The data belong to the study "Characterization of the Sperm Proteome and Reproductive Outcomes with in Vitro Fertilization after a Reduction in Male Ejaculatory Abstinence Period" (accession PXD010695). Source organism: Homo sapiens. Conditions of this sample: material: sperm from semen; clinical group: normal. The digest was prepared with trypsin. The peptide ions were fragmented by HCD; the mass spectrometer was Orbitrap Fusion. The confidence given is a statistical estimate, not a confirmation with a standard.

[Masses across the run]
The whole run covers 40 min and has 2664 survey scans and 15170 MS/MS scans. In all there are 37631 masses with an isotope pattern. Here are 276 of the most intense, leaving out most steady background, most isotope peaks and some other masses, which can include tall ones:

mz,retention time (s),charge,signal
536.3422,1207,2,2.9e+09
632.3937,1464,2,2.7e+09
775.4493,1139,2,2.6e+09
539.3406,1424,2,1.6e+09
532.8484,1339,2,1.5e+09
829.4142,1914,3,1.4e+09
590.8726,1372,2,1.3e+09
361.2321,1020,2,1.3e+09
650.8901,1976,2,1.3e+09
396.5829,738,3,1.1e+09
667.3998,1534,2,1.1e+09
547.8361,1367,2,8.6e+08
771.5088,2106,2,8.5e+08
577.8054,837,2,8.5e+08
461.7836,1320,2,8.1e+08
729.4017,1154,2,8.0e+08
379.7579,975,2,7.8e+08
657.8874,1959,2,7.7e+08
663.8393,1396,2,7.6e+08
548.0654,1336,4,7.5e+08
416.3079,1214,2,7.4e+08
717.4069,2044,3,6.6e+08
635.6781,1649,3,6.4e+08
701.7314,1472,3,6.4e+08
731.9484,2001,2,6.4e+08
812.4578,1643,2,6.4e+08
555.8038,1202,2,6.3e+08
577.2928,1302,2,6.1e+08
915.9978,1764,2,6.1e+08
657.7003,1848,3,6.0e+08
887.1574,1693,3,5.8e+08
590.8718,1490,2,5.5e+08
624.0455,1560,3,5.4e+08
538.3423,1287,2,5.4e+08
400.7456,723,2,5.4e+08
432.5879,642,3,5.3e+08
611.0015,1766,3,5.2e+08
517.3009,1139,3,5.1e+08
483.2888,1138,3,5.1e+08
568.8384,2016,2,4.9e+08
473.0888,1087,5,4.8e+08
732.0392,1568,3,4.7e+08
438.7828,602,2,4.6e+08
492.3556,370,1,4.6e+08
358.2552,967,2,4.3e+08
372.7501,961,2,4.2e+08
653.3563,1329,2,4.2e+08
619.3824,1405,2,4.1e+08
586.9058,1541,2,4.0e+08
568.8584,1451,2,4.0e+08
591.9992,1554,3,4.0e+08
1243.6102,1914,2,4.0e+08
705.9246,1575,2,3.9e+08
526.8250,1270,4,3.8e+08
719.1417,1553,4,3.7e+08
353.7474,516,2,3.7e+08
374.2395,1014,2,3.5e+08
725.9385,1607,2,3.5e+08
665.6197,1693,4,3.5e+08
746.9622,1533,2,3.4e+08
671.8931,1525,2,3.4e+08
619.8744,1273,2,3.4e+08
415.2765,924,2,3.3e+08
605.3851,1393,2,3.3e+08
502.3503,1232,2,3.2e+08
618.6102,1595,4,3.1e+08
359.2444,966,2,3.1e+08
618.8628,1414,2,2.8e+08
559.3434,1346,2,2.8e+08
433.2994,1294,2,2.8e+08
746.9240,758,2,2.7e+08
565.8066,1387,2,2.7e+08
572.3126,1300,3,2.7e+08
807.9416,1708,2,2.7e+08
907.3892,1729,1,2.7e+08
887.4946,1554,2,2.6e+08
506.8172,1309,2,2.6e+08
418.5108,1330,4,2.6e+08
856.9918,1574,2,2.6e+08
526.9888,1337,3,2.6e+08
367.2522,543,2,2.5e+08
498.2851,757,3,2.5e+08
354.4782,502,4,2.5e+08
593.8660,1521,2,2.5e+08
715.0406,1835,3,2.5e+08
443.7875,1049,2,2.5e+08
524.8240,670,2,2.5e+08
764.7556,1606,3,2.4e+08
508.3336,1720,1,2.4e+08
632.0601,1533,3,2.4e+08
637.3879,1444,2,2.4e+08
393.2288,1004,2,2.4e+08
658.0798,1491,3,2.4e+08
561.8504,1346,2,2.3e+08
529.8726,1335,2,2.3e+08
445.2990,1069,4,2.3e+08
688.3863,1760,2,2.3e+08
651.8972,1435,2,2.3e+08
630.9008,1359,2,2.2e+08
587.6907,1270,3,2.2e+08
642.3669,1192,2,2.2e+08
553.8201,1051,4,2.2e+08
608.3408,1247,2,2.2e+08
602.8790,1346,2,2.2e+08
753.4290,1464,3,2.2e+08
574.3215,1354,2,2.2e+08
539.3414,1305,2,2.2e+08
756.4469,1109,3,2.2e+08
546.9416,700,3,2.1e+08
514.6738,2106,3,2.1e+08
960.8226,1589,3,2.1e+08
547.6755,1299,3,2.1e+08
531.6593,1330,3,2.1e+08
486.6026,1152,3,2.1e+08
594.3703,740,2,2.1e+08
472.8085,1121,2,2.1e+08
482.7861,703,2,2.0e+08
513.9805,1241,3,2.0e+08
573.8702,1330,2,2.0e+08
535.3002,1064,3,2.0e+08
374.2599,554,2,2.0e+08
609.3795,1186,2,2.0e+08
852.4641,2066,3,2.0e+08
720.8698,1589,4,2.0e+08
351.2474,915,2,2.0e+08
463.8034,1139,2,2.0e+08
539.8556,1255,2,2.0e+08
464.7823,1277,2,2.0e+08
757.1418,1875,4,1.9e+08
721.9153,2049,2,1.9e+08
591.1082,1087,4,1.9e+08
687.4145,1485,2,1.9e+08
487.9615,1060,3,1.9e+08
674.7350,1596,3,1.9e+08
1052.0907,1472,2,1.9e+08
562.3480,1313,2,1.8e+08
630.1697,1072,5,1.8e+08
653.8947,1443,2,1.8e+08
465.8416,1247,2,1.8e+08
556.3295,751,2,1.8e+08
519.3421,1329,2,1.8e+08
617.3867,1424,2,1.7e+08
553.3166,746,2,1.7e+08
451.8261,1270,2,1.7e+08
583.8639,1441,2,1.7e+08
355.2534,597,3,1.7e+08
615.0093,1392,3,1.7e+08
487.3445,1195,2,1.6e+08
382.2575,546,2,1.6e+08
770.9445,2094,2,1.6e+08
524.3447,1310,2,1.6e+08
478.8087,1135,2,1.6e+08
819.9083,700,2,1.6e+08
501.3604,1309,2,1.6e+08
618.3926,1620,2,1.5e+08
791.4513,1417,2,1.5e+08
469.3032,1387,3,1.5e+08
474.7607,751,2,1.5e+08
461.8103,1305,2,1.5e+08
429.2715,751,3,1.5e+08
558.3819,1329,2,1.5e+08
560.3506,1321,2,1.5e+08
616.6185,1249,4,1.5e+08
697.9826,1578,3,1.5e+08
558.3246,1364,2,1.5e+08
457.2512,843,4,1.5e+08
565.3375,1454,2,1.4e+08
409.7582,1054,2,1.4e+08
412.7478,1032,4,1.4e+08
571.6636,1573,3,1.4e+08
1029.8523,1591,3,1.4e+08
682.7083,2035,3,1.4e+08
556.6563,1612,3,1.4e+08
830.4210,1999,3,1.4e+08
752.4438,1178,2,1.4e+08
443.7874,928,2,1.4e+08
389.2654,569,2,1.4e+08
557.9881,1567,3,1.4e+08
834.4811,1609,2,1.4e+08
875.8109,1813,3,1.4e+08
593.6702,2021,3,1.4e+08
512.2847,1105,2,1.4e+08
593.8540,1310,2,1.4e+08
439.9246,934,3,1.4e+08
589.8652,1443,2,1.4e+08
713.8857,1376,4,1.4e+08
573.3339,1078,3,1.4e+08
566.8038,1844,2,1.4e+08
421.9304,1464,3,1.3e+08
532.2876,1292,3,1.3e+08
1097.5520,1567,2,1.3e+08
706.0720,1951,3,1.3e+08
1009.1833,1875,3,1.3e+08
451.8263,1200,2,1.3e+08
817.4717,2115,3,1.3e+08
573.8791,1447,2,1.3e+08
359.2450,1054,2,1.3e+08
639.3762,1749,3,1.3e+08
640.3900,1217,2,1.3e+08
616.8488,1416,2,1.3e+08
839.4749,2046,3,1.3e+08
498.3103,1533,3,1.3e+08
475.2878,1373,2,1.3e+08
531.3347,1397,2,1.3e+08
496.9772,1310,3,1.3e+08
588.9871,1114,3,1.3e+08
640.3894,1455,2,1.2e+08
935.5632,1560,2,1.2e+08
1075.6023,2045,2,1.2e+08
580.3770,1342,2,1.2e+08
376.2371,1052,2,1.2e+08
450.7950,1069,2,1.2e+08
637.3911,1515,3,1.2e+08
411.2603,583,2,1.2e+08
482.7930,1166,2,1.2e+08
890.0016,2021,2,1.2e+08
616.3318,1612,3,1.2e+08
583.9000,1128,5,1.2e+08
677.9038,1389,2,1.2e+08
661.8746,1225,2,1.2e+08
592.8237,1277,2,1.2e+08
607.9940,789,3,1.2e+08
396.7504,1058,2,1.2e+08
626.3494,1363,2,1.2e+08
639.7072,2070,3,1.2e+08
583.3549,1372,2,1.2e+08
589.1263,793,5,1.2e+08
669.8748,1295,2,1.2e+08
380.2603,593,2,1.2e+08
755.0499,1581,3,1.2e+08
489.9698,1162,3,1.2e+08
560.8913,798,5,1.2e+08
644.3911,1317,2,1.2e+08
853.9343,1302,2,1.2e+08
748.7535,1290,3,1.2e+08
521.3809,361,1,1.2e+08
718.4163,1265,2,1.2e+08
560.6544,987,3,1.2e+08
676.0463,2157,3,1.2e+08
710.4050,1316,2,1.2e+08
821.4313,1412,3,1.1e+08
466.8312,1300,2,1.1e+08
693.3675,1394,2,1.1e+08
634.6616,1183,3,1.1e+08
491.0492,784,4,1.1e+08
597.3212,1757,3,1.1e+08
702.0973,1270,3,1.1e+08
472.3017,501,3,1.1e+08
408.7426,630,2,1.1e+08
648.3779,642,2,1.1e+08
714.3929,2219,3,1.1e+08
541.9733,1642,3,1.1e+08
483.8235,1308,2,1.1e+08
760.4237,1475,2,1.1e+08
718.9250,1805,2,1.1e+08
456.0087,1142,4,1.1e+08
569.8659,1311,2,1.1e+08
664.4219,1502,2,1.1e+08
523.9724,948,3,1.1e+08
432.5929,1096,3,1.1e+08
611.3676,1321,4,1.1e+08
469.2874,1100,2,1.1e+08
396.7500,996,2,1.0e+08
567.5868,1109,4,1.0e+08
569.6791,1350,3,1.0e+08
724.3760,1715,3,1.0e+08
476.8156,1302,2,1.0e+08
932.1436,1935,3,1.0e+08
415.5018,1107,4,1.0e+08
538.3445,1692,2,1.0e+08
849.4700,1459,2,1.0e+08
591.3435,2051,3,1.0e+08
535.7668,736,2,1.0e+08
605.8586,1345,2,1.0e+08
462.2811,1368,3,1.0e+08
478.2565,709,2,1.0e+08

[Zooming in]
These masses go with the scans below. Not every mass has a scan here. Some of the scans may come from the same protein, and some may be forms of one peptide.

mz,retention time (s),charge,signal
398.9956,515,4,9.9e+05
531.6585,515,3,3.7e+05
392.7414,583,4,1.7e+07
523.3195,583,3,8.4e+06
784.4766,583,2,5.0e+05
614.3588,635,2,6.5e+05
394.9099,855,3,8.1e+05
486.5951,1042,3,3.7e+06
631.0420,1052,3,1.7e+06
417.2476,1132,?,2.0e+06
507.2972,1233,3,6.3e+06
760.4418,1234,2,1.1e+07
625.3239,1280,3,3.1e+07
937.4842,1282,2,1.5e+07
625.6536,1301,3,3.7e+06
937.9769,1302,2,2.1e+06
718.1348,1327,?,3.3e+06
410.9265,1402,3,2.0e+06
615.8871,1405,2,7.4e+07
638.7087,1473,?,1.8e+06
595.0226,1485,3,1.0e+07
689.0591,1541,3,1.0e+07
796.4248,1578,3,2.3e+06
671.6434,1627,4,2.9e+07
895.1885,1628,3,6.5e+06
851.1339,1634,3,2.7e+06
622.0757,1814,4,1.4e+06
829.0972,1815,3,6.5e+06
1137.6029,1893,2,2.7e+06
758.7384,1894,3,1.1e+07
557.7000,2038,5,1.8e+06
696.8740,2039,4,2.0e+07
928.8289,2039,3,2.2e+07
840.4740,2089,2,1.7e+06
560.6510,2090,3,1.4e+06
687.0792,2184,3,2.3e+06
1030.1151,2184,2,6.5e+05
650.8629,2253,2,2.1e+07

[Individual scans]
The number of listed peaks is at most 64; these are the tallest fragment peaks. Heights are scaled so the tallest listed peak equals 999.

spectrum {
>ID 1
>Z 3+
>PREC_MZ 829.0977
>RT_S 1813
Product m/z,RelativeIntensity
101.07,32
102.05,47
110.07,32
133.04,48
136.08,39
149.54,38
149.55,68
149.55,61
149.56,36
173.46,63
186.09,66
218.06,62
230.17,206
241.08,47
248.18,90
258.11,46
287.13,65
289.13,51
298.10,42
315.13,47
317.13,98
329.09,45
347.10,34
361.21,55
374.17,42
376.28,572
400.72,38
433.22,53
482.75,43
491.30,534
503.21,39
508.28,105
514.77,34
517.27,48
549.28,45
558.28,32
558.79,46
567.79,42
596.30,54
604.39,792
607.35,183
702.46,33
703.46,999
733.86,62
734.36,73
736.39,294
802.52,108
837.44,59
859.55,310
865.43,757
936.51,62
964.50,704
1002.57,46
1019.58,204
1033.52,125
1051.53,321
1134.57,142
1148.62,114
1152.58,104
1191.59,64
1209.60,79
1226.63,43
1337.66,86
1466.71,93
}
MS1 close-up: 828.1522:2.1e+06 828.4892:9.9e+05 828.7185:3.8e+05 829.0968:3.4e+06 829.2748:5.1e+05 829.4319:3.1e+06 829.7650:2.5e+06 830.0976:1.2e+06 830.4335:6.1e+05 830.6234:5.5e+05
Ion assignments:
ion	m/z
imm Q	101.07
imm E	102.05
imm C(cam)	133.04
int. GQ	186.09
int. C(+57.02)G	218.06
intact tag	230.17
int. QE	258.11
int. TGQ	287.13
int. GQE	315.13
int. C(+57.02)GV	317.13
int. EC(+57.02)G-H2O	329.09
int. EC(+57.02)G	347.10
b1	361.21
int. STGQ	374.17
y1	376.28
y2	491.30
b2	508.28
y3	604.39
b3	607.35
y4	703.46
b4	736.39
y5	802.52
a5	837.44
y6	859.55
b5	865.43
a6	936.51
b6	964.50
y7	1019.58
b7-H2O	1033.52
b7	1051.53
b8-H2O	1134.57
y8	1148.62
b8	1152.58
b9-H2O	1191.59
b9	1209.60
b10	1337.66
b11	1466.71
Call: (+229.16)-MFVEEVSTGQEC(+57.02)GVVLDK(+229.16)
Assignment confidence: near certain

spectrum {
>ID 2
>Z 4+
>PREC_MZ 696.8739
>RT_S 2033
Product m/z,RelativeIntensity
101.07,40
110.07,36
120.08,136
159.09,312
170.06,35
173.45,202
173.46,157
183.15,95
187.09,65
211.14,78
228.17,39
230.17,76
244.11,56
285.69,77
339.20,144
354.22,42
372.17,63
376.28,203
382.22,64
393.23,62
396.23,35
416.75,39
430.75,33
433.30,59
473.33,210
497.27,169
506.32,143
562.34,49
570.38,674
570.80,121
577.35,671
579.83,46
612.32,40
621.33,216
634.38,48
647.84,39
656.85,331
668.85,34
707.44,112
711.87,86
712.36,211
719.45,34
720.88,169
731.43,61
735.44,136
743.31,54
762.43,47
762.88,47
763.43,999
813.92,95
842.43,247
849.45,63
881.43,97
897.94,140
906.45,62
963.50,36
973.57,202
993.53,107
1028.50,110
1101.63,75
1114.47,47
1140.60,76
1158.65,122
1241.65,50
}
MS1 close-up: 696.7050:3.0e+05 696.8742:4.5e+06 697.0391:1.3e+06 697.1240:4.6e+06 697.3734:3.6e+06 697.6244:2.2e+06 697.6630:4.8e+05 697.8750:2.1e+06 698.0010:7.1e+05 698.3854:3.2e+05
Ion assignments:
ion	m/z
imm Q	101.07
imm H	110.07
imm F	120.08
imm W	159.09
int. PL-CO	183.15
int. PL	211.14
intact tag	230.17
int. GW	244.11
y3++	285.69
int. PLQ	339.20
y4++	354.22
int. QGW	372.17
y1	376.28
b1	393.23
int. PLQG	396.23
y2	473.33
y8++	497.27
b2	506.32
y3	570.38
y9++	570.80
b3	577.35
y10-H2O++	612.32
y10++	621.33
y11-H2O++	647.84
y11++	656.85
y4	707.44
y12-H2O++	711.87
y12-NH3++	712.36
y12++	720.88
a4	735.44
b4	763.43
y13++	813.92
y14++	842.43
y15-NH3++	897.94
y15++	906.45
b6	973.57
y8	993.53
b7	1101.63
y9	1140.60
b8	1158.65
y10	1241.65
Call: (+229.16)-YIAWPLQGWQATFGGGDHPPK(+229.16)
Assignment confidence: near certain

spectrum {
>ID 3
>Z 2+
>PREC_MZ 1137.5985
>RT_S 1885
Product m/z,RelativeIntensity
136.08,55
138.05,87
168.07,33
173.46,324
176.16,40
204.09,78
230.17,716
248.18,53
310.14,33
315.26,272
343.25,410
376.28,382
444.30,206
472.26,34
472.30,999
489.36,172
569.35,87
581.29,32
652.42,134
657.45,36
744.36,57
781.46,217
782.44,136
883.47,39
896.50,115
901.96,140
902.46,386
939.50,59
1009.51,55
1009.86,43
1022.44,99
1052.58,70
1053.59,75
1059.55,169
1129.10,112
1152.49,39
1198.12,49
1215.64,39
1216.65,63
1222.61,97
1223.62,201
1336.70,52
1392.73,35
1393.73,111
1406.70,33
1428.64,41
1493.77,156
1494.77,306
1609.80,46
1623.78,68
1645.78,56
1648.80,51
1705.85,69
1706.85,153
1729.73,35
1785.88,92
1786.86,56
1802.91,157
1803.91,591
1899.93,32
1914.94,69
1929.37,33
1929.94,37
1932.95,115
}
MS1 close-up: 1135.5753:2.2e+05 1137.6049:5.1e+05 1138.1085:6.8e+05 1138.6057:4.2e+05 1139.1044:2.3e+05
Ion assignments:
ion	m/z
imm Y	136.08
intact tag	230.17
int. PPD	310.14
a1	315.26
b1	343.25
y1	376.28
a2	444.30
b2	472.30
y2	489.36
b3	569.35
int. PPDTGL	581.29
y3	652.42
y4	781.46
y5	896.50
y13++	901.96
b7	939.50
b8	1052.58
b8 M+1	1053.59
y6	1059.55
b9	1215.64
y7	1222.61
y9	1392.73
y10	1493.77
y12	1705.85
y13-NH3	1785.88
y13	1802.91
Call: (+229.16)-IEPPDTGLYYDEYLK(+229.16)
Assignment confidence: near certain

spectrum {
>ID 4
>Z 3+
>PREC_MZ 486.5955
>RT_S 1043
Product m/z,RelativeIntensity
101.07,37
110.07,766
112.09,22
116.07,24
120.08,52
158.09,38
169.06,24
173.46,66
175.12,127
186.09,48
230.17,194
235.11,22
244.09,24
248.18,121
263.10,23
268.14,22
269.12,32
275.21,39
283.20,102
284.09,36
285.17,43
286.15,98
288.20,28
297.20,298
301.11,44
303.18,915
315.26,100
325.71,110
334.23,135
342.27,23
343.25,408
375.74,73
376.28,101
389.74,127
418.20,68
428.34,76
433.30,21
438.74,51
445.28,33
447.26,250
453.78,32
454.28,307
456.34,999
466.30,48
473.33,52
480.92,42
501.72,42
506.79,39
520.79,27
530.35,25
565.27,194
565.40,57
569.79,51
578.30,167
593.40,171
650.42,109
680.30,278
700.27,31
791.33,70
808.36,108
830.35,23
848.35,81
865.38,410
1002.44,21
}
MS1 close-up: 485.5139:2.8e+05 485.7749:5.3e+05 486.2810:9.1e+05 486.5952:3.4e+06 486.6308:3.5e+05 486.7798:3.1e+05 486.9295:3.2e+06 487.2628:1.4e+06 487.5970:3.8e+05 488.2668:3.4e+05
Ion assignments:
ion	m/z
imm Q	101.07
imm H	110.07
imm R-NH3	112.09
imm F	120.08
y1-NH3	158.09
y1	175.12
int. GQ	186.09
intact tag	230.17
int. DF-CO	235.11
int. QD	244.09
int. DF	263.10
y2-H2O	285.17
y2-NH3	286.15
b3++	297.20
int. GQD	301.11
y2	303.18
a1	315.26
b4++	325.71
b1	343.25
b5++	389.74
y3	418.20
a2	428.34
b6-NH3++	438.74
b6++	447.26
b2	456.34
precursor-NH3+++	480.92
y8++	501.72
b7++	520.79
y4	565.27
a3	565.40
b8-NH3++	569.79
b8++	578.30
b3	593.40
b4	650.42
y5	680.30
y6-NH3	791.33
y6	808.36
y7-NH3	848.35
y7	865.38
y8	1002.44
Call: (+229.16)-IIHGQDFDQR
Assignment confidence: near certain

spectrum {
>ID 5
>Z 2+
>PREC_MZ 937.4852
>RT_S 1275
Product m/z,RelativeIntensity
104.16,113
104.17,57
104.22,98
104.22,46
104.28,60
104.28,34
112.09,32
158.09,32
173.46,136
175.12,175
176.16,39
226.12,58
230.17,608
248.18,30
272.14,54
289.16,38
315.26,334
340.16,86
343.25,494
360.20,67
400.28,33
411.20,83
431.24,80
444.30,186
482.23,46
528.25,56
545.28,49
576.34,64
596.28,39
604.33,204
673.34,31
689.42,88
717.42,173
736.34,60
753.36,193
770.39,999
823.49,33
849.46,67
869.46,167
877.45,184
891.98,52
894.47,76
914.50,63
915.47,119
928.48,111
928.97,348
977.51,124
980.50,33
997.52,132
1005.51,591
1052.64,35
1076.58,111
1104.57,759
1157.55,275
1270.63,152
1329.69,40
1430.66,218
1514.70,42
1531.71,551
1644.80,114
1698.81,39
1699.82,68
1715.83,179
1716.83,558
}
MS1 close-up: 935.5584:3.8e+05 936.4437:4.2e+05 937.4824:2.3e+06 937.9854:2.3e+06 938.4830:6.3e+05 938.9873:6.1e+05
Ion assignments:
ion	m/z
imm R-NH3	112.09
y1-NH3	158.09
y1	175.12
int. PQ	226.12
intact tag	230.17
y2-NH3	272.14
y2	289.16
a1	315.26
int. PQN	340.16
b1	343.25
y3	360.20
int. PQNA	411.20
y4	431.24
b2	444.30
int. PQNAA	482.23
y5-NH3	528.25
y5	545.28
a3	576.34
int. PQNAAN	596.28
b3	604.33
y6	673.34
a4	689.42
b4	717.42
y7-NH3	753.36
y7	770.39
a5	849.46
y8	869.46
b5	877.45
precursor-H2O++	928.48
precursor-NH3++	928.97
a6	977.51
y9-NH3	980.50
y9	997.52
b6	1005.51
a7	1076.58
b7	1104.57
y10	1157.55
y11	1270.63
b9	1329.69
y12	1430.66
y13	1531.71
Call: (+229.16)-ITC(+57.02)LC(+57.02)QVPQNAANR
Assignment confidence: near certain

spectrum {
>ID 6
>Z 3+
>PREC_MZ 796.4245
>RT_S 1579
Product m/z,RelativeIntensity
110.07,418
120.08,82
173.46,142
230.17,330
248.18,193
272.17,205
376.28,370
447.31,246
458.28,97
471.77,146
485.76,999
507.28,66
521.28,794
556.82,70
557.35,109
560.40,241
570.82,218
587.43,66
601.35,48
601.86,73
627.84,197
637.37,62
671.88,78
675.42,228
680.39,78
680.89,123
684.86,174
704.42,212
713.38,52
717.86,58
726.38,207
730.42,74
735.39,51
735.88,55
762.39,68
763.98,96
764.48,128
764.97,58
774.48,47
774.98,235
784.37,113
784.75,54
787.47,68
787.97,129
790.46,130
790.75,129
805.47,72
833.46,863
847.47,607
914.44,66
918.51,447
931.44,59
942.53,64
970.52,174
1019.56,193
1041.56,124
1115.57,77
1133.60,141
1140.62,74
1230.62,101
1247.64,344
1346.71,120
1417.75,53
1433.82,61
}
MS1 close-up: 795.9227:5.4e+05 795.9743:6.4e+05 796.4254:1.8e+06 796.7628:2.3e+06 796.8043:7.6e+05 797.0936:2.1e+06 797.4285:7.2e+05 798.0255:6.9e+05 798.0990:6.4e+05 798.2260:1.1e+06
Ion assignments:
ion	m/z
imm H	110.07
imm F	120.08
intact tag	230.17
y1	376.28
y2	447.31
b2	458.28
b6++	485.76
b7++	521.28
b3	557.35
y3	560.40
b8++	570.82
b9++	627.84
y4	675.42
b10++	684.86
b4	704.42
b11-H2O++	726.38
b11++	735.39
b11++ M+1	735.88
b12-NH3++	762.39
y5	790.46
precursor-NH3+++	790.75
a5	805.47
b5	833.46
y6	847.47
b15++	914.44
y7	918.51
a6	942.53
b6	970.52
y8	1019.56
b7	1041.56
y9	1133.60
b8	1140.62
y10-NH3	1230.62
y10	1247.64
y11	1346.71
y12	1417.75
Call: (+229.16)-VEVFEHAVNNTAGDDLAK(+229.16)
Assignment confidence: near certain

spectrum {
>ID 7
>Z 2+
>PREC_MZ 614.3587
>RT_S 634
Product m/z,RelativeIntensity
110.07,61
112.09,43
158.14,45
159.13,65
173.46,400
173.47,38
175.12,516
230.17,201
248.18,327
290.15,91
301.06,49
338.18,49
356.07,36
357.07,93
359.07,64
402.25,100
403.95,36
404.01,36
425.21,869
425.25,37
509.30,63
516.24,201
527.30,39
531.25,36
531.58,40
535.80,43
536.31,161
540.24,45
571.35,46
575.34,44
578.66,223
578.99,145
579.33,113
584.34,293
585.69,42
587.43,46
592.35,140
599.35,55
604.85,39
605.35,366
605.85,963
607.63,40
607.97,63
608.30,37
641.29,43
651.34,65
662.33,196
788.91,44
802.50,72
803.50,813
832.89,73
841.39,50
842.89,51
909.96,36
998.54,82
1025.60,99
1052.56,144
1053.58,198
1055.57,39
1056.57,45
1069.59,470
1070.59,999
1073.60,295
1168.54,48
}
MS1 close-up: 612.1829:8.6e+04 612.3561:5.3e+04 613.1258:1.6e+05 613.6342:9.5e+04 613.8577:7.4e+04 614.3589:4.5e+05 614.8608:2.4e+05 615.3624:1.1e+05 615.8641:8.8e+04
Ion assignments: none made
Call: unknown

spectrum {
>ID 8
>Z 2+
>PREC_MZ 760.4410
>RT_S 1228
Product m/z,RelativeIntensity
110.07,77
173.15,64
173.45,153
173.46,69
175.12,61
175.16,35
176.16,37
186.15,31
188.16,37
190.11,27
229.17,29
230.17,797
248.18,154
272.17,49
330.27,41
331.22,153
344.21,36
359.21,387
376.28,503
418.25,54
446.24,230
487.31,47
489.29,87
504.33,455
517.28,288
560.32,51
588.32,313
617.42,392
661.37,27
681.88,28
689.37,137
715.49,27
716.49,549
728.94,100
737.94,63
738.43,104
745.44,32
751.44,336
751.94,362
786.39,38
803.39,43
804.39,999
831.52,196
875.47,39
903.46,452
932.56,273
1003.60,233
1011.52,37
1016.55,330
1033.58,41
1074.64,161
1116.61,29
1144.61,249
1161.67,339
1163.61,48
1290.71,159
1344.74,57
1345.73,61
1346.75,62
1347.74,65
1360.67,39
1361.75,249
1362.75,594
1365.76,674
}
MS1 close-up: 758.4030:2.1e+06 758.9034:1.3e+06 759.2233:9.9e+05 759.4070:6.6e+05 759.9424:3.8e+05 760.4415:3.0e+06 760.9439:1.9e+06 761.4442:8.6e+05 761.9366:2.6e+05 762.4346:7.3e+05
Ion assignments:
ion	m/z
intact tag	230.17
a1	331.22
b1	359.21
y1	376.28
a2	418.25
b2	446.24
y2-NH3	487.31
a3	489.29
y2	504.33
b3	517.28
a4	560.32
b4	588.32
y3	617.42
a5	661.37
b5	689.37
y4	716.49
precursor-H2O++	751.44
precursor-H2O++ M+1	751.94
b6-H2O	786.39
b6	804.39
y5	831.52
a7	875.47
b7	903.46
y6	932.56
y7	1003.60
b8	1016.55
y8	1074.64
a9	1116.61
b9	1144.61
y9	1161.67
Call: (+229.16)-ESAATDVLQK(+229.16)
Assignment confidence: near certain

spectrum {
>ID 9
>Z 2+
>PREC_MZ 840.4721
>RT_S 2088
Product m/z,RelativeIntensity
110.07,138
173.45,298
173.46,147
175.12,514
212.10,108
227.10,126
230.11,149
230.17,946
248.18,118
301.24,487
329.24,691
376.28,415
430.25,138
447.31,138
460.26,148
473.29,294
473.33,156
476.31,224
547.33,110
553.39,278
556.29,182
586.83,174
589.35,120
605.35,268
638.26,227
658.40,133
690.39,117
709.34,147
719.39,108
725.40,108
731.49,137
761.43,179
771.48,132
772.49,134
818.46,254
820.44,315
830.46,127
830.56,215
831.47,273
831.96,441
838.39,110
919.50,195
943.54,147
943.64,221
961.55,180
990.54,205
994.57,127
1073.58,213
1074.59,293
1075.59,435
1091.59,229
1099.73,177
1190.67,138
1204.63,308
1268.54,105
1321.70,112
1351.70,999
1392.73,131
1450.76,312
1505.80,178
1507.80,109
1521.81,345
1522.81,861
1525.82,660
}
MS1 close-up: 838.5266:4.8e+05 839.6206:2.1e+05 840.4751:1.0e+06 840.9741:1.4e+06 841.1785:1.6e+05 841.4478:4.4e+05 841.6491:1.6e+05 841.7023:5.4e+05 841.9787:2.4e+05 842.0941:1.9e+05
Ion assignments:
ion	m/z
y1	175.12
intact tag	230.17
a1	301.24
b1	329.24
b2	476.31
y5	589.35
b3	605.35
y6	690.39
b4	719.39
y7	761.43
b5	820.44
precursor-H2O++	831.47
precursor-NH3++	831.96
b6	919.50
y9-H2O	943.54
y9	961.55
b7	990.54
b8-H2O	1073.58
y10	1075.59
b8	1091.59
b9	1190.67
y11	1204.63
b10	1321.70
y12	1351.70
b11	1392.73
Call: (+229.16)-VFENTVATVMALR
Assignment confidence: near certain

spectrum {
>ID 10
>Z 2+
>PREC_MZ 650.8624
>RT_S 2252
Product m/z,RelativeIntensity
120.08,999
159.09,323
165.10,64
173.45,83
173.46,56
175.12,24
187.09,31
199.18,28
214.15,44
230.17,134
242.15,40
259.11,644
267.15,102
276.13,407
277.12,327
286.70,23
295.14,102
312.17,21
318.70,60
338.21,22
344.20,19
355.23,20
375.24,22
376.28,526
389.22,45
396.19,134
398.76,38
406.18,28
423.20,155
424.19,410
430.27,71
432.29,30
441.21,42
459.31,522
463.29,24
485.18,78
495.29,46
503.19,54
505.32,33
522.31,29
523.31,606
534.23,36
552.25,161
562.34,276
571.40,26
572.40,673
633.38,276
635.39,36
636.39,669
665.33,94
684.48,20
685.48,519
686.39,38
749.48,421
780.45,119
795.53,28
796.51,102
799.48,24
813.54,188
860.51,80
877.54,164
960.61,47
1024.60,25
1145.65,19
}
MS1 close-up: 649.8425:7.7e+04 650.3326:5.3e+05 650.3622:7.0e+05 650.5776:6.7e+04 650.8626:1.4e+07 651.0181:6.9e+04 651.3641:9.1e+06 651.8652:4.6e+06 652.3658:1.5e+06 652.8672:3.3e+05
Ion assignments:
ion	m/z
imm F	120.08
int. QL-CO	214.15
intact tag	230.17
int. QL	242.15
b2-H2O	259.11
int. FF-CO	267.15
int. FQ	276.13
b2	277.12
int. FF	295.14
int. QLL	355.23
y4++	375.24
y1	376.28
int. FQL	389.22
a3	396.19
b3-H2O	406.18
int. FFQ	423.20
b3	424.19
y2-CH4SO	459.31
y2	523.31
b4-H2O	534.23
b4	552.25
y3-CH4SO	572.40
y3	636.39
b5	665.33
y4-CH4SO	685.48
y4	749.48
y5-CH4SO	813.54
y5-NH3	860.51
y5	877.54
y6-CH4SO	960.61
y6	1024.60
Call: (+42.01)-SFFQLLM(+15.99)K(+229.16)
Assignment confidence: near certain

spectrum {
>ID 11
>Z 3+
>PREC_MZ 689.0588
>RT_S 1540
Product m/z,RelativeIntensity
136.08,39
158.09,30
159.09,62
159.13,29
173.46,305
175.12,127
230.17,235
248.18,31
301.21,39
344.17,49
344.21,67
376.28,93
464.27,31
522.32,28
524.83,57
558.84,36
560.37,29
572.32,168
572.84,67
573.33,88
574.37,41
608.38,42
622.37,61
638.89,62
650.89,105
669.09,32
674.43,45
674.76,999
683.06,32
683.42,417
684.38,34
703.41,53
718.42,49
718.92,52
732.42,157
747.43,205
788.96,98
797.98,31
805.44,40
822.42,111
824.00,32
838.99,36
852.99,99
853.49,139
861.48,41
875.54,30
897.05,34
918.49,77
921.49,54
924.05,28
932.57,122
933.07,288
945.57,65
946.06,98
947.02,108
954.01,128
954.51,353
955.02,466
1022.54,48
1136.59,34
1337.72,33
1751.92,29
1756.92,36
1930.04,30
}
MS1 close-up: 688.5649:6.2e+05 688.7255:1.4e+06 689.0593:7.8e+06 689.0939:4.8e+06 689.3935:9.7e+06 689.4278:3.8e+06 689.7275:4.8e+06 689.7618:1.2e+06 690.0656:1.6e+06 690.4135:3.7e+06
Ion assignments:
ion	m/z
imm Y	136.08
y1-NH3	158.09
imm W	159.09
y1	175.12
intact tag	230.17
y2-NH3	344.17
b1	344.21
b5++	522.32
b3	572.32
b6++	572.84
b7++	622.37
b8++	650.89
b9++	732.42
y10++	747.43
b10++	788.96
y6	822.42
b11++	852.99
b11++ M+1	853.49
y12++	861.48
y7	921.49
y8	1022.54
y9	1136.59
Call: (+229.16)-NLDK(+229.16)NTVGYLQWR
Assignment confidence: near certain

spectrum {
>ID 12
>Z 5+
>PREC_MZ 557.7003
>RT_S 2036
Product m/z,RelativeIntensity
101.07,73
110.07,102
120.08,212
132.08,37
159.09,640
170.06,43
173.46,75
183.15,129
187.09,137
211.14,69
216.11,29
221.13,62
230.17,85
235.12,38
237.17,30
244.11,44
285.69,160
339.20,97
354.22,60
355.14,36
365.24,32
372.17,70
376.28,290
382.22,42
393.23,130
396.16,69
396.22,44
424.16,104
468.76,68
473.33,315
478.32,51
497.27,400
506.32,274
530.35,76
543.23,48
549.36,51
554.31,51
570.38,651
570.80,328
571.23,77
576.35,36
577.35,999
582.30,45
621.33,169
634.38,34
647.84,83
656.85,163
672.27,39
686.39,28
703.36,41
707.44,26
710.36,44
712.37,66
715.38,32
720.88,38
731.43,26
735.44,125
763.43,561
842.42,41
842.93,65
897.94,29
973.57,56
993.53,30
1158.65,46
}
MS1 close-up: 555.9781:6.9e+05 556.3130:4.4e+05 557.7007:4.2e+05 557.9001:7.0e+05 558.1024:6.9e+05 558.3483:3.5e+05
Same neutral mass as scan 2, at another charge and at about the same time. The peaks in common include scan 2's y4++, y8, y8++, y9++, y10++, y11++, y12++ and y14++.
Ion assignments:
ion	m/z
imm Q	101.07
imm H	110.07
imm F	120.08
imm W	159.09
int. PL-CO	183.15
int. PL	211.14
int. GW-CO	216.11
intact tag	230.17
int. HP	235.12
y2++	237.17
int. GW	244.11
y3++	285.69
int. PLQ	339.20
y4++	354.22
a1	365.24
int. QGW	372.17
y1	376.28
b1	393.23
int. PLQG	396.22
y7++	468.76
y2	473.33
a2	478.32
y8++	497.27
b2	506.32
a3	549.36
y3	570.38
y9++	570.80
b3	577.35
int. PLQGW	582.30
y10++	621.33
y11-H2O++	647.84
y11++	656.85
y4	707.44
int. PLQGWQ	710.36
y12-NH3++	712.37
y12++	720.88
a4	735.44
b4	763.43
y14++	842.42
y14++ M+1	842.93
y15-NH3++	897.94
b6	973.57
y8	993.53
b8	1158.65
Call: (+229.16)-YIAWPLQGWQATFGGGDHPPK(+229.16)
Assignment confidence: near certain

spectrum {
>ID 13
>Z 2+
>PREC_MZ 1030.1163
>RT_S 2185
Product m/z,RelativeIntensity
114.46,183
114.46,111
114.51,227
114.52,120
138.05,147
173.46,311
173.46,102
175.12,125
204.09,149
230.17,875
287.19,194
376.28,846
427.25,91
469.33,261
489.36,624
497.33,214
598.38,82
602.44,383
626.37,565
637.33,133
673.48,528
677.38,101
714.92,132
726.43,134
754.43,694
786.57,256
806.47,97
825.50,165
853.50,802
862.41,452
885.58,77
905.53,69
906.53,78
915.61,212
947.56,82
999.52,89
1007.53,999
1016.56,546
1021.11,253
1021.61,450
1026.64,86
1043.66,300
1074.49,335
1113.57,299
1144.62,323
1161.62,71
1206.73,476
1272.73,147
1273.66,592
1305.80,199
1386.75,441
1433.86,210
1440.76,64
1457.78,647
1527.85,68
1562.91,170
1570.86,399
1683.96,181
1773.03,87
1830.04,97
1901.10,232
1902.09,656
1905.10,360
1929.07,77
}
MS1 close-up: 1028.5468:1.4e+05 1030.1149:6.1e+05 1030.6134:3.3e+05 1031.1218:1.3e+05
Ion assignments:
ion	m/z
intact tag	230.17
b1	287.19
y1	376.28
int. EIAI	427.25
a3	469.33
y2	489.36
b3	497.33
a4	598.38
y3	602.44
b4	626.37
y4	673.48
a5	726.43
b5	754.43
y5	786.57
a6	825.50
b6	853.50
y6	915.61
b7	1016.56
precursor-H2O++	1021.11
precursor-NH3++	1021.61
y7-NH3	1026.64
y7	1043.66
b8	1144.62
y8	1206.73
b9	1273.66
y9	1305.80
b10	1386.75
y10	1433.86
b11-NH3	1440.76
b11	1457.78
y11	1562.91
b12	1570.86
b13	1683.96
y13	1773.03
Call: (+229.16)-GPIEQVYQEIAILK(+229.16)
Assignment confidence: near certain

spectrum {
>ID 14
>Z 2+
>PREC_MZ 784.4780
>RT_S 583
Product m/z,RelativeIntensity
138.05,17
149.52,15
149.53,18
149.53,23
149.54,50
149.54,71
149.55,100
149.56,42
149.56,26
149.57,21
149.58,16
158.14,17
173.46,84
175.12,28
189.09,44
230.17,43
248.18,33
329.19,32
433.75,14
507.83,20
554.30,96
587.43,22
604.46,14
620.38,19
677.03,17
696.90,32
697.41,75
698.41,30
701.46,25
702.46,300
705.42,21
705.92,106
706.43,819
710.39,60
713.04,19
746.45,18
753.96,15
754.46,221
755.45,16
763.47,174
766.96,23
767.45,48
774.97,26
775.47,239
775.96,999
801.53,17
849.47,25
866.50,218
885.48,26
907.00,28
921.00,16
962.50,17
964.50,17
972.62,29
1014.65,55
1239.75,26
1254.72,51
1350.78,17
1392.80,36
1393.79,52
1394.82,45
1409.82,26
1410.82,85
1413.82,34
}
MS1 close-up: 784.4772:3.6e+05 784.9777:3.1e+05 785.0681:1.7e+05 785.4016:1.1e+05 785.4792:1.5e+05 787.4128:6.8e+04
Ion assignments:
ion	m/z
y1	175.12
intact tag	230.17
y3	329.19
y8++	433.75
b5++	507.83
y5	554.30
b1	587.43
b7++	620.38
b9++	697.41
b2	702.46
precursor-H2O++	775.47
precursor-NH3++	775.96
b3	801.53
y8-NH3	849.47
y8	866.50
y9-NH3	964.50
b5	1014.65
b7	1239.75
Call: (+229.16)-K(+229.16)DVGRPQPGR
Assignment confidence: near certain

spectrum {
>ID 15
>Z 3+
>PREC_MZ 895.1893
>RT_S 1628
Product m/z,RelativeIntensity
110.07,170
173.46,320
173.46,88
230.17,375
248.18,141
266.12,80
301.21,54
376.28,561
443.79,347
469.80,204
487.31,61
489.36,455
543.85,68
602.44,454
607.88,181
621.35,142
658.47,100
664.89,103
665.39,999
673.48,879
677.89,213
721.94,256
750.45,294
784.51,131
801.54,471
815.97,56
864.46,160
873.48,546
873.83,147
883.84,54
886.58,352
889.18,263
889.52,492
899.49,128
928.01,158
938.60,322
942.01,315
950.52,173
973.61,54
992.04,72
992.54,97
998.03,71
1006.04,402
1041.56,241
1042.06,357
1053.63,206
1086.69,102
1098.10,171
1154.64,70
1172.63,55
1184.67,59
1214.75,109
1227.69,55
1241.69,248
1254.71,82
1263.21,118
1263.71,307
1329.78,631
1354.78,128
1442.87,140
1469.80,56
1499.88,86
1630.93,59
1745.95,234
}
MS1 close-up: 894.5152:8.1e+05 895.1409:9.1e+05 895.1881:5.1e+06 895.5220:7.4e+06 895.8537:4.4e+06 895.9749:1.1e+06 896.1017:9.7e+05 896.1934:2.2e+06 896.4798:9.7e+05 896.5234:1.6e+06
Ion assignments:
ion	m/z
imm H	110.07
intact tag	230.17
int. HQ	266.12
b1	301.21
y1	376.28
b4++	443.79
y6++	469.80
b5++	487.31
y2	489.36
b6++	543.85
y3	602.44
b7++	607.88
y9++	621.35
b2	658.47
b8++	665.39
y4	673.48
y10++	677.89
b9++	721.94
b10++	750.45
y5-NH3	784.51
y5	801.54
b11++	815.97
b12++	873.48
b4	886.58
precursor-H2O+++	889.18
precursor-NH3+++	889.52
y14++	899.49
y6	938.60
b13++	942.01
b5	973.61
b14++	1006.04
b15++	1041.56
b15++ M+1	1042.06
y7	1053.63
b6	1086.69
b16++	1098.10
b17++	1154.64
y8	1184.67
b7	1214.75
y9	1241.69
b8	1329.78
y10	1354.78
b9	1442.87
y11	1469.80
b10	1499.88
b11	1630.93
b12	1745.95
Call: (+229.16)-AK(+229.16)LDSLQDIGMDHQALLK(+229.16)
Assignment confidence: near certain

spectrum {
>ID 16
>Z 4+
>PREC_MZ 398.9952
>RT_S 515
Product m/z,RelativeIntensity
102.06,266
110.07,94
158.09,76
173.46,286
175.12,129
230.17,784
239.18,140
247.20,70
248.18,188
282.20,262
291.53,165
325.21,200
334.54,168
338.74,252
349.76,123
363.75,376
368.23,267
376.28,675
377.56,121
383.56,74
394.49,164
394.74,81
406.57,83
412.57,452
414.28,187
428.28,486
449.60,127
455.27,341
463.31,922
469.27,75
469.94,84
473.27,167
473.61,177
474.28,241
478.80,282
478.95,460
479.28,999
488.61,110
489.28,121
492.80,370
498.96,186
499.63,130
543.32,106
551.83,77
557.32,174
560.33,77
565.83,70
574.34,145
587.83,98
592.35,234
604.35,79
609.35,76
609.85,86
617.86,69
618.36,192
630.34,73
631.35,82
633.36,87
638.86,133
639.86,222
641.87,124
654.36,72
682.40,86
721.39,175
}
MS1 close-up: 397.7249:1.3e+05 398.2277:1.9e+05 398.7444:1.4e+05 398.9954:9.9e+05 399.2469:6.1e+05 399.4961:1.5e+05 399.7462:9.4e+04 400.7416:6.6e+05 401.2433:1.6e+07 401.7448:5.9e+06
Ion assignments:
ion	m/z
imm E	102.06
intact tag	230.17
b3+++	291.53
b4+++	334.54
b2-NH3++	363.75
y1	376.28
b5+++	377.56
precursor-H2O++++	394.49
precursor-H2O++++ M+1	394.74
b6+++	406.57
b3-NH3++	428.28
y2	463.31
b4-NH3++	492.80
b5-NH3++	557.32
b5++	565.83
y3-H2O	574.34
y3	592.35
y6++	604.35
b6++	609.35
b6++ M+1	609.85
y4	721.39
Call: (+229.16)-RK(+229.16)EEESK(+229.16)
Assignment confidence: near certain

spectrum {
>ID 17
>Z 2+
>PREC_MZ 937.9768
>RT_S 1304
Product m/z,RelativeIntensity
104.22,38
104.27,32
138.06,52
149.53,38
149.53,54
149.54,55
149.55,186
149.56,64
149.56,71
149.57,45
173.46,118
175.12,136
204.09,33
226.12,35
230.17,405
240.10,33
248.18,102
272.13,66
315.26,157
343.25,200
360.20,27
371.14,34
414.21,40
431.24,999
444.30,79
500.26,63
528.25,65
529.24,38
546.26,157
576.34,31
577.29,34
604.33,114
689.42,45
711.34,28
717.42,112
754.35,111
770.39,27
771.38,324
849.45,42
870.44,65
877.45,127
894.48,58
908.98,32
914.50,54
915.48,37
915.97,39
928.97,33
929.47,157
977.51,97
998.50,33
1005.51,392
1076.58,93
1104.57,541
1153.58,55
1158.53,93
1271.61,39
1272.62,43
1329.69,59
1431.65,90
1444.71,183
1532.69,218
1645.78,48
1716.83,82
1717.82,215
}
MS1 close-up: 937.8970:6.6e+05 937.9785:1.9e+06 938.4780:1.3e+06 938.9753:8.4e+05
Against scan 5, this peptide measures about 0.98 Da heavier. The peaks in common include scan 5's b4, b5, b6, b7, b9, y1, y3 and y4. Moved by the same mass: scan 5's y5 to 546.26, y7 to 771.38, y8 to 870.44, y9 to 998.50, y10 to 1158.53.
Ion assignments:
ion	m/z
y1	175.12
int. PQ	226.12
intact tag	230.17
y2-NH3	272.13
a1	315.26
b1	343.25
y3	360.20
y4-NH3	414.21
y4	431.24
b2	444.30
y5-NH3	529.24
y5	546.26
a3	576.34
b3	604.33
a4	689.42
b4	717.42
y7-NH3	754.35
y7	771.38
a5	849.45
y8	870.44
b5	877.45
precursor-H2O++	928.97
precursor-NH3++	929.47
a6	977.51
y9	998.50
b6	1005.51
a7	1076.58
b7	1104.57
y10	1158.53
y11	1271.61
y11 M+1	1272.62
b9	1329.69
y12	1431.65
b10	1444.71
y13	1532.69
Call: (+229.16)-ITC(+57.02)LC(+57.02)QVPQN(+0.98)AANR
Assignment confidence: near certain

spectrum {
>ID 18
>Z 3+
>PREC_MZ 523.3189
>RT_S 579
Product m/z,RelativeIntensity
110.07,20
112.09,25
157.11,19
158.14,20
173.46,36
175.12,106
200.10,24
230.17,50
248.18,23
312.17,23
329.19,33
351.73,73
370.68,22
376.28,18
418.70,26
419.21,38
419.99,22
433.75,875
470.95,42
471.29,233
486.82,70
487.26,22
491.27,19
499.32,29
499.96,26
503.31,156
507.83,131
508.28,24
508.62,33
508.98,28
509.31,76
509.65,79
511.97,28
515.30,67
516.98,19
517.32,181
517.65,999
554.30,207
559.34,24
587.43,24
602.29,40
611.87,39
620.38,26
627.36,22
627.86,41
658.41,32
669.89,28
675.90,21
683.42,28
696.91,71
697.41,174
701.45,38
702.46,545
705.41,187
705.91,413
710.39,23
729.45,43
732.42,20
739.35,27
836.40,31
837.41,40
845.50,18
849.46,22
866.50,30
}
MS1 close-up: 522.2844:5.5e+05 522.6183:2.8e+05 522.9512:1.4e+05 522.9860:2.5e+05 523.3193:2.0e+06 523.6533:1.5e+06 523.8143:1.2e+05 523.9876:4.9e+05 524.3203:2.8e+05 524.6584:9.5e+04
The same neutral mass as scan 14, at another charge and at about the same time. Recurring here: scan 14's b2, b5++, b7++, y1, y3, y5, y8 and y8++.
Ion assignments:
ion	m/z
imm R-NH3	112.09
y1-H2O	157.11
y1	175.12
intact tag	230.17
y3-NH3	312.17
y3	329.19
b2++	351.73
y8++	433.75
y9++	491.27
b5-NH3++	499.32
b5++	507.83
precursor-H2O+++	517.32
precursor-NH3+++	517.65
y5	554.30
b1	587.43
b7-NH3++	611.87
b7++	620.38
b2	702.46
y8-NH3	849.46
y8	866.50
Call: (+229.16)-K(+229.16)DVGRPQPGR
Assignment confidence: near certain

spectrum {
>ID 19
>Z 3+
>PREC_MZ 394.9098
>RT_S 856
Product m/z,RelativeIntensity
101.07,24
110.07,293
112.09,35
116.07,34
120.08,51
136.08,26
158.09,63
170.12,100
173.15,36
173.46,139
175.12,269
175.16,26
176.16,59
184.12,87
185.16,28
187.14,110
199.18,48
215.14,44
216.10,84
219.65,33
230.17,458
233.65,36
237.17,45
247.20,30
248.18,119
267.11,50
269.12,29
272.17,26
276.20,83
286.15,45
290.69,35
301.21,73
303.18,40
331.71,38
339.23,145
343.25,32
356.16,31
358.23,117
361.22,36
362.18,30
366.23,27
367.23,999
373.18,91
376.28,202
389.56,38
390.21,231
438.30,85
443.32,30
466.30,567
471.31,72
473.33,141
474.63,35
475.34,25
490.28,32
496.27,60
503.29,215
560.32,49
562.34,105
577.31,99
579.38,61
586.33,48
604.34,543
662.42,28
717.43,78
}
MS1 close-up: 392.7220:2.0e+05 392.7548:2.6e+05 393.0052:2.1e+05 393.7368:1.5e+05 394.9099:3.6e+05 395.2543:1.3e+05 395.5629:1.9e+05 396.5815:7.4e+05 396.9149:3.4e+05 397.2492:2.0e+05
Ion assignments:
ion	m/z
imm Q	101.07
imm H	110.07
imm R-NH3	112.09
y1-NH3	158.09
y1	175.12
b1++	184.12
int. IT-CO	187.14
int. IT	215.14
int. SQ	216.10
intact tag	230.17
b2++	233.65
y2-NH3	286.15
y2	303.18
b4-H2O++	331.71
a1	339.23
b1	367.23
y3-NH3	373.18
y3	390.21
a2	438.30
b2	466.30
y4	503.29
b3	579.38
y5-H2O	586.33
y5	604.34
b4-H2O	662.42
y6	717.43
Call: (+229.16)-HVITLSQR
Assignment confidence: near certain

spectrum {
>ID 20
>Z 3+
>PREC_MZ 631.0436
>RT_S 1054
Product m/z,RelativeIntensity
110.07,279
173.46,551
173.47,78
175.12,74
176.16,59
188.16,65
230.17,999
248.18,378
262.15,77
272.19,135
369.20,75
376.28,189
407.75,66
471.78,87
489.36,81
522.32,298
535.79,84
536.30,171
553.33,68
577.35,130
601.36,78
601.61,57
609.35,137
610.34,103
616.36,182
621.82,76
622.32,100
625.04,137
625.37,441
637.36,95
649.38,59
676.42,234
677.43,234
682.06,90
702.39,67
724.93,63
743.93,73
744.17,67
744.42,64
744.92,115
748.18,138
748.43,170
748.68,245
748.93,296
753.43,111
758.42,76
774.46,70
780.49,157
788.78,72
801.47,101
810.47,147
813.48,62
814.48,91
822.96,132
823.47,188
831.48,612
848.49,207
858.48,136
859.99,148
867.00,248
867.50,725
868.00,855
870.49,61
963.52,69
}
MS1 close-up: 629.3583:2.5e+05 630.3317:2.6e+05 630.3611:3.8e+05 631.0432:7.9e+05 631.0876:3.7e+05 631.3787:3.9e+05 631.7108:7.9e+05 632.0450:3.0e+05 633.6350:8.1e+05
Ion assignments:
ion	m/z
intact tag	230.17
y1	376.28
y2	489.36
b5++	522.32
b3-H2O	553.33
precursor-H2O+++	625.04
precursor-NH3+++	625.37
b7++	637.36
y8++	724.93
b9++	758.42
y9++	774.46
y5	848.49
y6	963.52
Call: (+229.16)-NVQK(+229.16)DTEELK(+229.16)
Assignment confidence: near certain

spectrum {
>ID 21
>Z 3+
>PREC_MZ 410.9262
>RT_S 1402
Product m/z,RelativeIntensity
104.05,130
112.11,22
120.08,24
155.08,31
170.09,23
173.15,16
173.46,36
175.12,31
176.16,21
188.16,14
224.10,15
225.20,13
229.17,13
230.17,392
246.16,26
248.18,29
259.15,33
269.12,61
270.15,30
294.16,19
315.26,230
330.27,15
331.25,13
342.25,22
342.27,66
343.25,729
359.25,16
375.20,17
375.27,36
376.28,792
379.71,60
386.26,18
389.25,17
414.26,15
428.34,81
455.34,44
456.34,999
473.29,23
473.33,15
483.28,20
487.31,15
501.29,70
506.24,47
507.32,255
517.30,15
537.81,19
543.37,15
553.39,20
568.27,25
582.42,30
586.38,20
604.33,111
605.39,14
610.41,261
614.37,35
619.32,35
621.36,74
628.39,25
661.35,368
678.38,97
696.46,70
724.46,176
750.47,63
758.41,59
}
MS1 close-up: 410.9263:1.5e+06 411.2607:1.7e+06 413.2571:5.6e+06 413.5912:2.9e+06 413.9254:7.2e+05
Ion assignments:
ion	m/z
imm M	104.05
int. PG	155.08
intact tag	230.17
int. PGN	269.12
a1	315.26
b1	343.25
y1-NH3	359.25
y1	376.28
y5-NH3++	379.71
a2	428.34
b2	456.34
y2	507.32
b3	553.39
a4	582.42
y3-NH3	604.33
b4	610.41
y3	621.36
y4-NH3	661.35
y4	678.38
a5	696.46
b5	724.46
y5-NH3	758.41
Call: (+229.16)-ILPGNMK(+229.16)
Assignment confidence: near certain

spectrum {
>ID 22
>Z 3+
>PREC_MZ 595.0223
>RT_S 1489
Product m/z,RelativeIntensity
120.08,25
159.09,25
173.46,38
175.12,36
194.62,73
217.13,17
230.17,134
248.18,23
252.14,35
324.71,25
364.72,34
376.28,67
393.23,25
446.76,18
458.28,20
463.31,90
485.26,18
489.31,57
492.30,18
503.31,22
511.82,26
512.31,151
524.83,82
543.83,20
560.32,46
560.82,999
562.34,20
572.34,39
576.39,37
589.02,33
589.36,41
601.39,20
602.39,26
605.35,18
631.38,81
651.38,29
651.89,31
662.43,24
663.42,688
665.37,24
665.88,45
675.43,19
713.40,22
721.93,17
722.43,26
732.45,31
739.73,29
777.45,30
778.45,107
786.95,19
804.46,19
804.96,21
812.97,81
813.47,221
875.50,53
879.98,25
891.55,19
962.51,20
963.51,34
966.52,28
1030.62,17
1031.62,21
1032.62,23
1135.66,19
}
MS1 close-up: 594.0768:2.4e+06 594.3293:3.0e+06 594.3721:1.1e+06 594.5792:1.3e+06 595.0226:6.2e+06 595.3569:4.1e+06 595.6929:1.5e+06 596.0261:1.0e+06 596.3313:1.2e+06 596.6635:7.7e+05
Ion assignments:
ion	m/z
imm F	120.08
intact tag	230.17
b3++	324.71
b4-NH3++	364.72
y1	376.28
b1	393.23
b5++	446.76
y2	463.31
b2	492.30
b6++	503.31
b7++	560.82
y3	576.39
precursor-H2O+++	589.02
precursor-H2O+++ M+1	589.36
b3-NH3	631.38
y4	663.42
y5	778.45
b5-NH3	875.50
y8	1135.66
Call: (+229.16)-YVRPFLN(+0.98)SISK(+229.16)
Assignment confidence: near certain

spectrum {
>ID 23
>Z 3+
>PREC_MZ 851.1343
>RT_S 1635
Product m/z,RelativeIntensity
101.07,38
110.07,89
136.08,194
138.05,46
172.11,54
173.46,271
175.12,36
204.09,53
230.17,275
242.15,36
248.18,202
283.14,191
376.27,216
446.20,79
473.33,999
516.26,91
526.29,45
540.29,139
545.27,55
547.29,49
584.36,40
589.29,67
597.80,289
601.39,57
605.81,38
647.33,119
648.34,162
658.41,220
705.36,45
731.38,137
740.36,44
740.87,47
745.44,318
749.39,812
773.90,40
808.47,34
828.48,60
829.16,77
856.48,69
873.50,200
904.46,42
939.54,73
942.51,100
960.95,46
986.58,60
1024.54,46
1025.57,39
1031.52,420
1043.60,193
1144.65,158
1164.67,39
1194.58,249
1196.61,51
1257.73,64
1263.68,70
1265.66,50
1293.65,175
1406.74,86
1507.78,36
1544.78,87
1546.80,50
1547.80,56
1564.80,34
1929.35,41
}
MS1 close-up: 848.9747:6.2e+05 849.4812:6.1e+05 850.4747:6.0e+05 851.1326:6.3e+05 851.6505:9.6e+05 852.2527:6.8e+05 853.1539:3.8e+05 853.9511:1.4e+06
Ion assignments: none made
Call: no peptide assigned

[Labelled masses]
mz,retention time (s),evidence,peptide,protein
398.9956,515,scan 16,(+229.16)-RK(+229.16)EEESK(+229.16),NUCB2
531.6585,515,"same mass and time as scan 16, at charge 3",(+229.16)-RK(+229.16)EEESK(+229.16),NUCB2
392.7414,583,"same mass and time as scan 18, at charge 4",(+229.16)-K(+229.16)DVGRPQPGR,TAGLN2
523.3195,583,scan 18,(+229.16)-K(+229.16)DVGRPQPGR,TAGLN2
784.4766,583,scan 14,(+229.16)-K(+229.16)DVGRPQPGR,TAGLN2
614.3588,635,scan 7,no label,-
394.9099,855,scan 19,(+229.16)-HVITLSQR,MID1
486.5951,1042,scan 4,(+229.16)-IIHGQDFDQR,GNA13
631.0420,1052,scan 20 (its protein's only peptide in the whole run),(+229.16)-NVQK(+229.16)DTEELK(+229.16),CDKN3 (rests on one peptide)
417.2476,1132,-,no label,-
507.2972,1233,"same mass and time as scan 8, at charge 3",(+229.16)-ESAATDVLQK(+229.16),DNAJC11
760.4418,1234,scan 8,(+229.16)-ESAATDVLQK(+229.16),DNAJC11
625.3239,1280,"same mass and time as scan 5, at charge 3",(+229.16)-ITC(+57.02)LC(+57.02)QVPQNAANR,AARS1
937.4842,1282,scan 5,(+229.16)-ITC(+57.02)LC(+57.02)QVPQNAANR,AARS1
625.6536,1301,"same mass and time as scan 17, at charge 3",(+229.16)-ITC(+57.02)LC(+57.02)QVPQN(+0.98)AANR,AARS1
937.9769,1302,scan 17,(+229.16)-ITC(+57.02)LC(+57.02)QVPQN(+0.98)AANR,AARS1
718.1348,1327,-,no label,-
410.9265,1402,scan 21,(+229.16)-ILPGNMK(+229.16),AARS1
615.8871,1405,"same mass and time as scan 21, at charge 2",(+229.16)-ILPGNMK(+229.16),AARS1
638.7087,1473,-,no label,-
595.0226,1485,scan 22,(+229.16)-YVRPFLN(+0.98)SISK(+229.16),PSMD11
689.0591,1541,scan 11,(+229.16)-NLDK(+229.16)NTVGYLQWR,DNAJC11
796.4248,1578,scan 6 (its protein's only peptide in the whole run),(+229.16)-VEVFEHAVNNTAGDDLAK(+229.16),MTOR (rests on one peptide)
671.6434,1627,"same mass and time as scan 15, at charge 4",(+229.16)-AK(+229.16)LDSLQDIGMDHQALLK(+229.16),NUCB2
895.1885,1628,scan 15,(+229.16)-AK(+229.16)LDSLQDIGMDHQALLK(+229.16),NUCB2
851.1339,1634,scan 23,no label,-
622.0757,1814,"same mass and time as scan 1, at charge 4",(+229.16)-MFVEEVSTGQEC(+57.02)GVVLDK(+229.16),AARS1
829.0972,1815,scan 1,(+229.16)-MFVEEVSTGQEC(+57.02)GVVLDK(+229.16),AARS1
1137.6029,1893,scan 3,(+229.16)-IEPPDTGLYYDEYLK(+229.16),NUCB2
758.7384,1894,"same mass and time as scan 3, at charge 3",(+229.16)-IEPPDTGLYYDEYLK(+229.16),NUCB2
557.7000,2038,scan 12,(+229.16)-YIAWPLQGWQATFGGGDHPPK(+229.16),Glutathione S-transferase class-mu 26 kDa isozyme (P08515)
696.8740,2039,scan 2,(+229.16)-YIAWPLQGWQATFGGGDHPPK(+229.16),Glutathione S-transferase class-mu 26 kDa isozyme (P08515)
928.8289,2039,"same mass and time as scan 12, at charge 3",(+229.16)-YIAWPLQGWQATFGGGDHPPK(+229.16),Glutathione S-transferase class-mu 26 kDa isozyme (P08515)
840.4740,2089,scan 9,(+229.16)-VFENTVATVMALR,AARS1
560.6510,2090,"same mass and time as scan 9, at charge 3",(+229.16)-VFENTVATVMALR,AARS1
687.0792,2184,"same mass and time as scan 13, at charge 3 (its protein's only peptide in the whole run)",(+229.16)-GPIEQVYQEIAILK(+229.16),CAMKK2 (rests on one peptide)
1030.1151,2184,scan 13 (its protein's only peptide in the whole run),(+229.16)-GPIEQVYQEIAILK(+229.16),CAMKK2 (rests on one peptide)
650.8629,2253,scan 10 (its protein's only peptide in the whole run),(+42.01)-SFFQLLM(+15.99)K(+229.16),NMES1 (rests on one peptide)

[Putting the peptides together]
- Scans 1, 5, 9, 17 and 21: 4 peptides of Alanine--tRNA ligase, cytoplasmic (AARS1, P49588). These scans cover residues 166-172, 498-510, 514-531 and 899-912 of its 968 residues.
- Scans 3, 15 and 16: 3 peptides of Nucleobindin-2 (NUCB2, P80303). These scans cover residues 45-59, 120-137 and 200-206 of its 420 residues.
- Scans 8 and 11: 2 peptides of DnaJ homolog subfamily C member 11 (DNAJC11, Q9NVH1). These scans cover residues 261-273 and 425-434 of its 559 residues.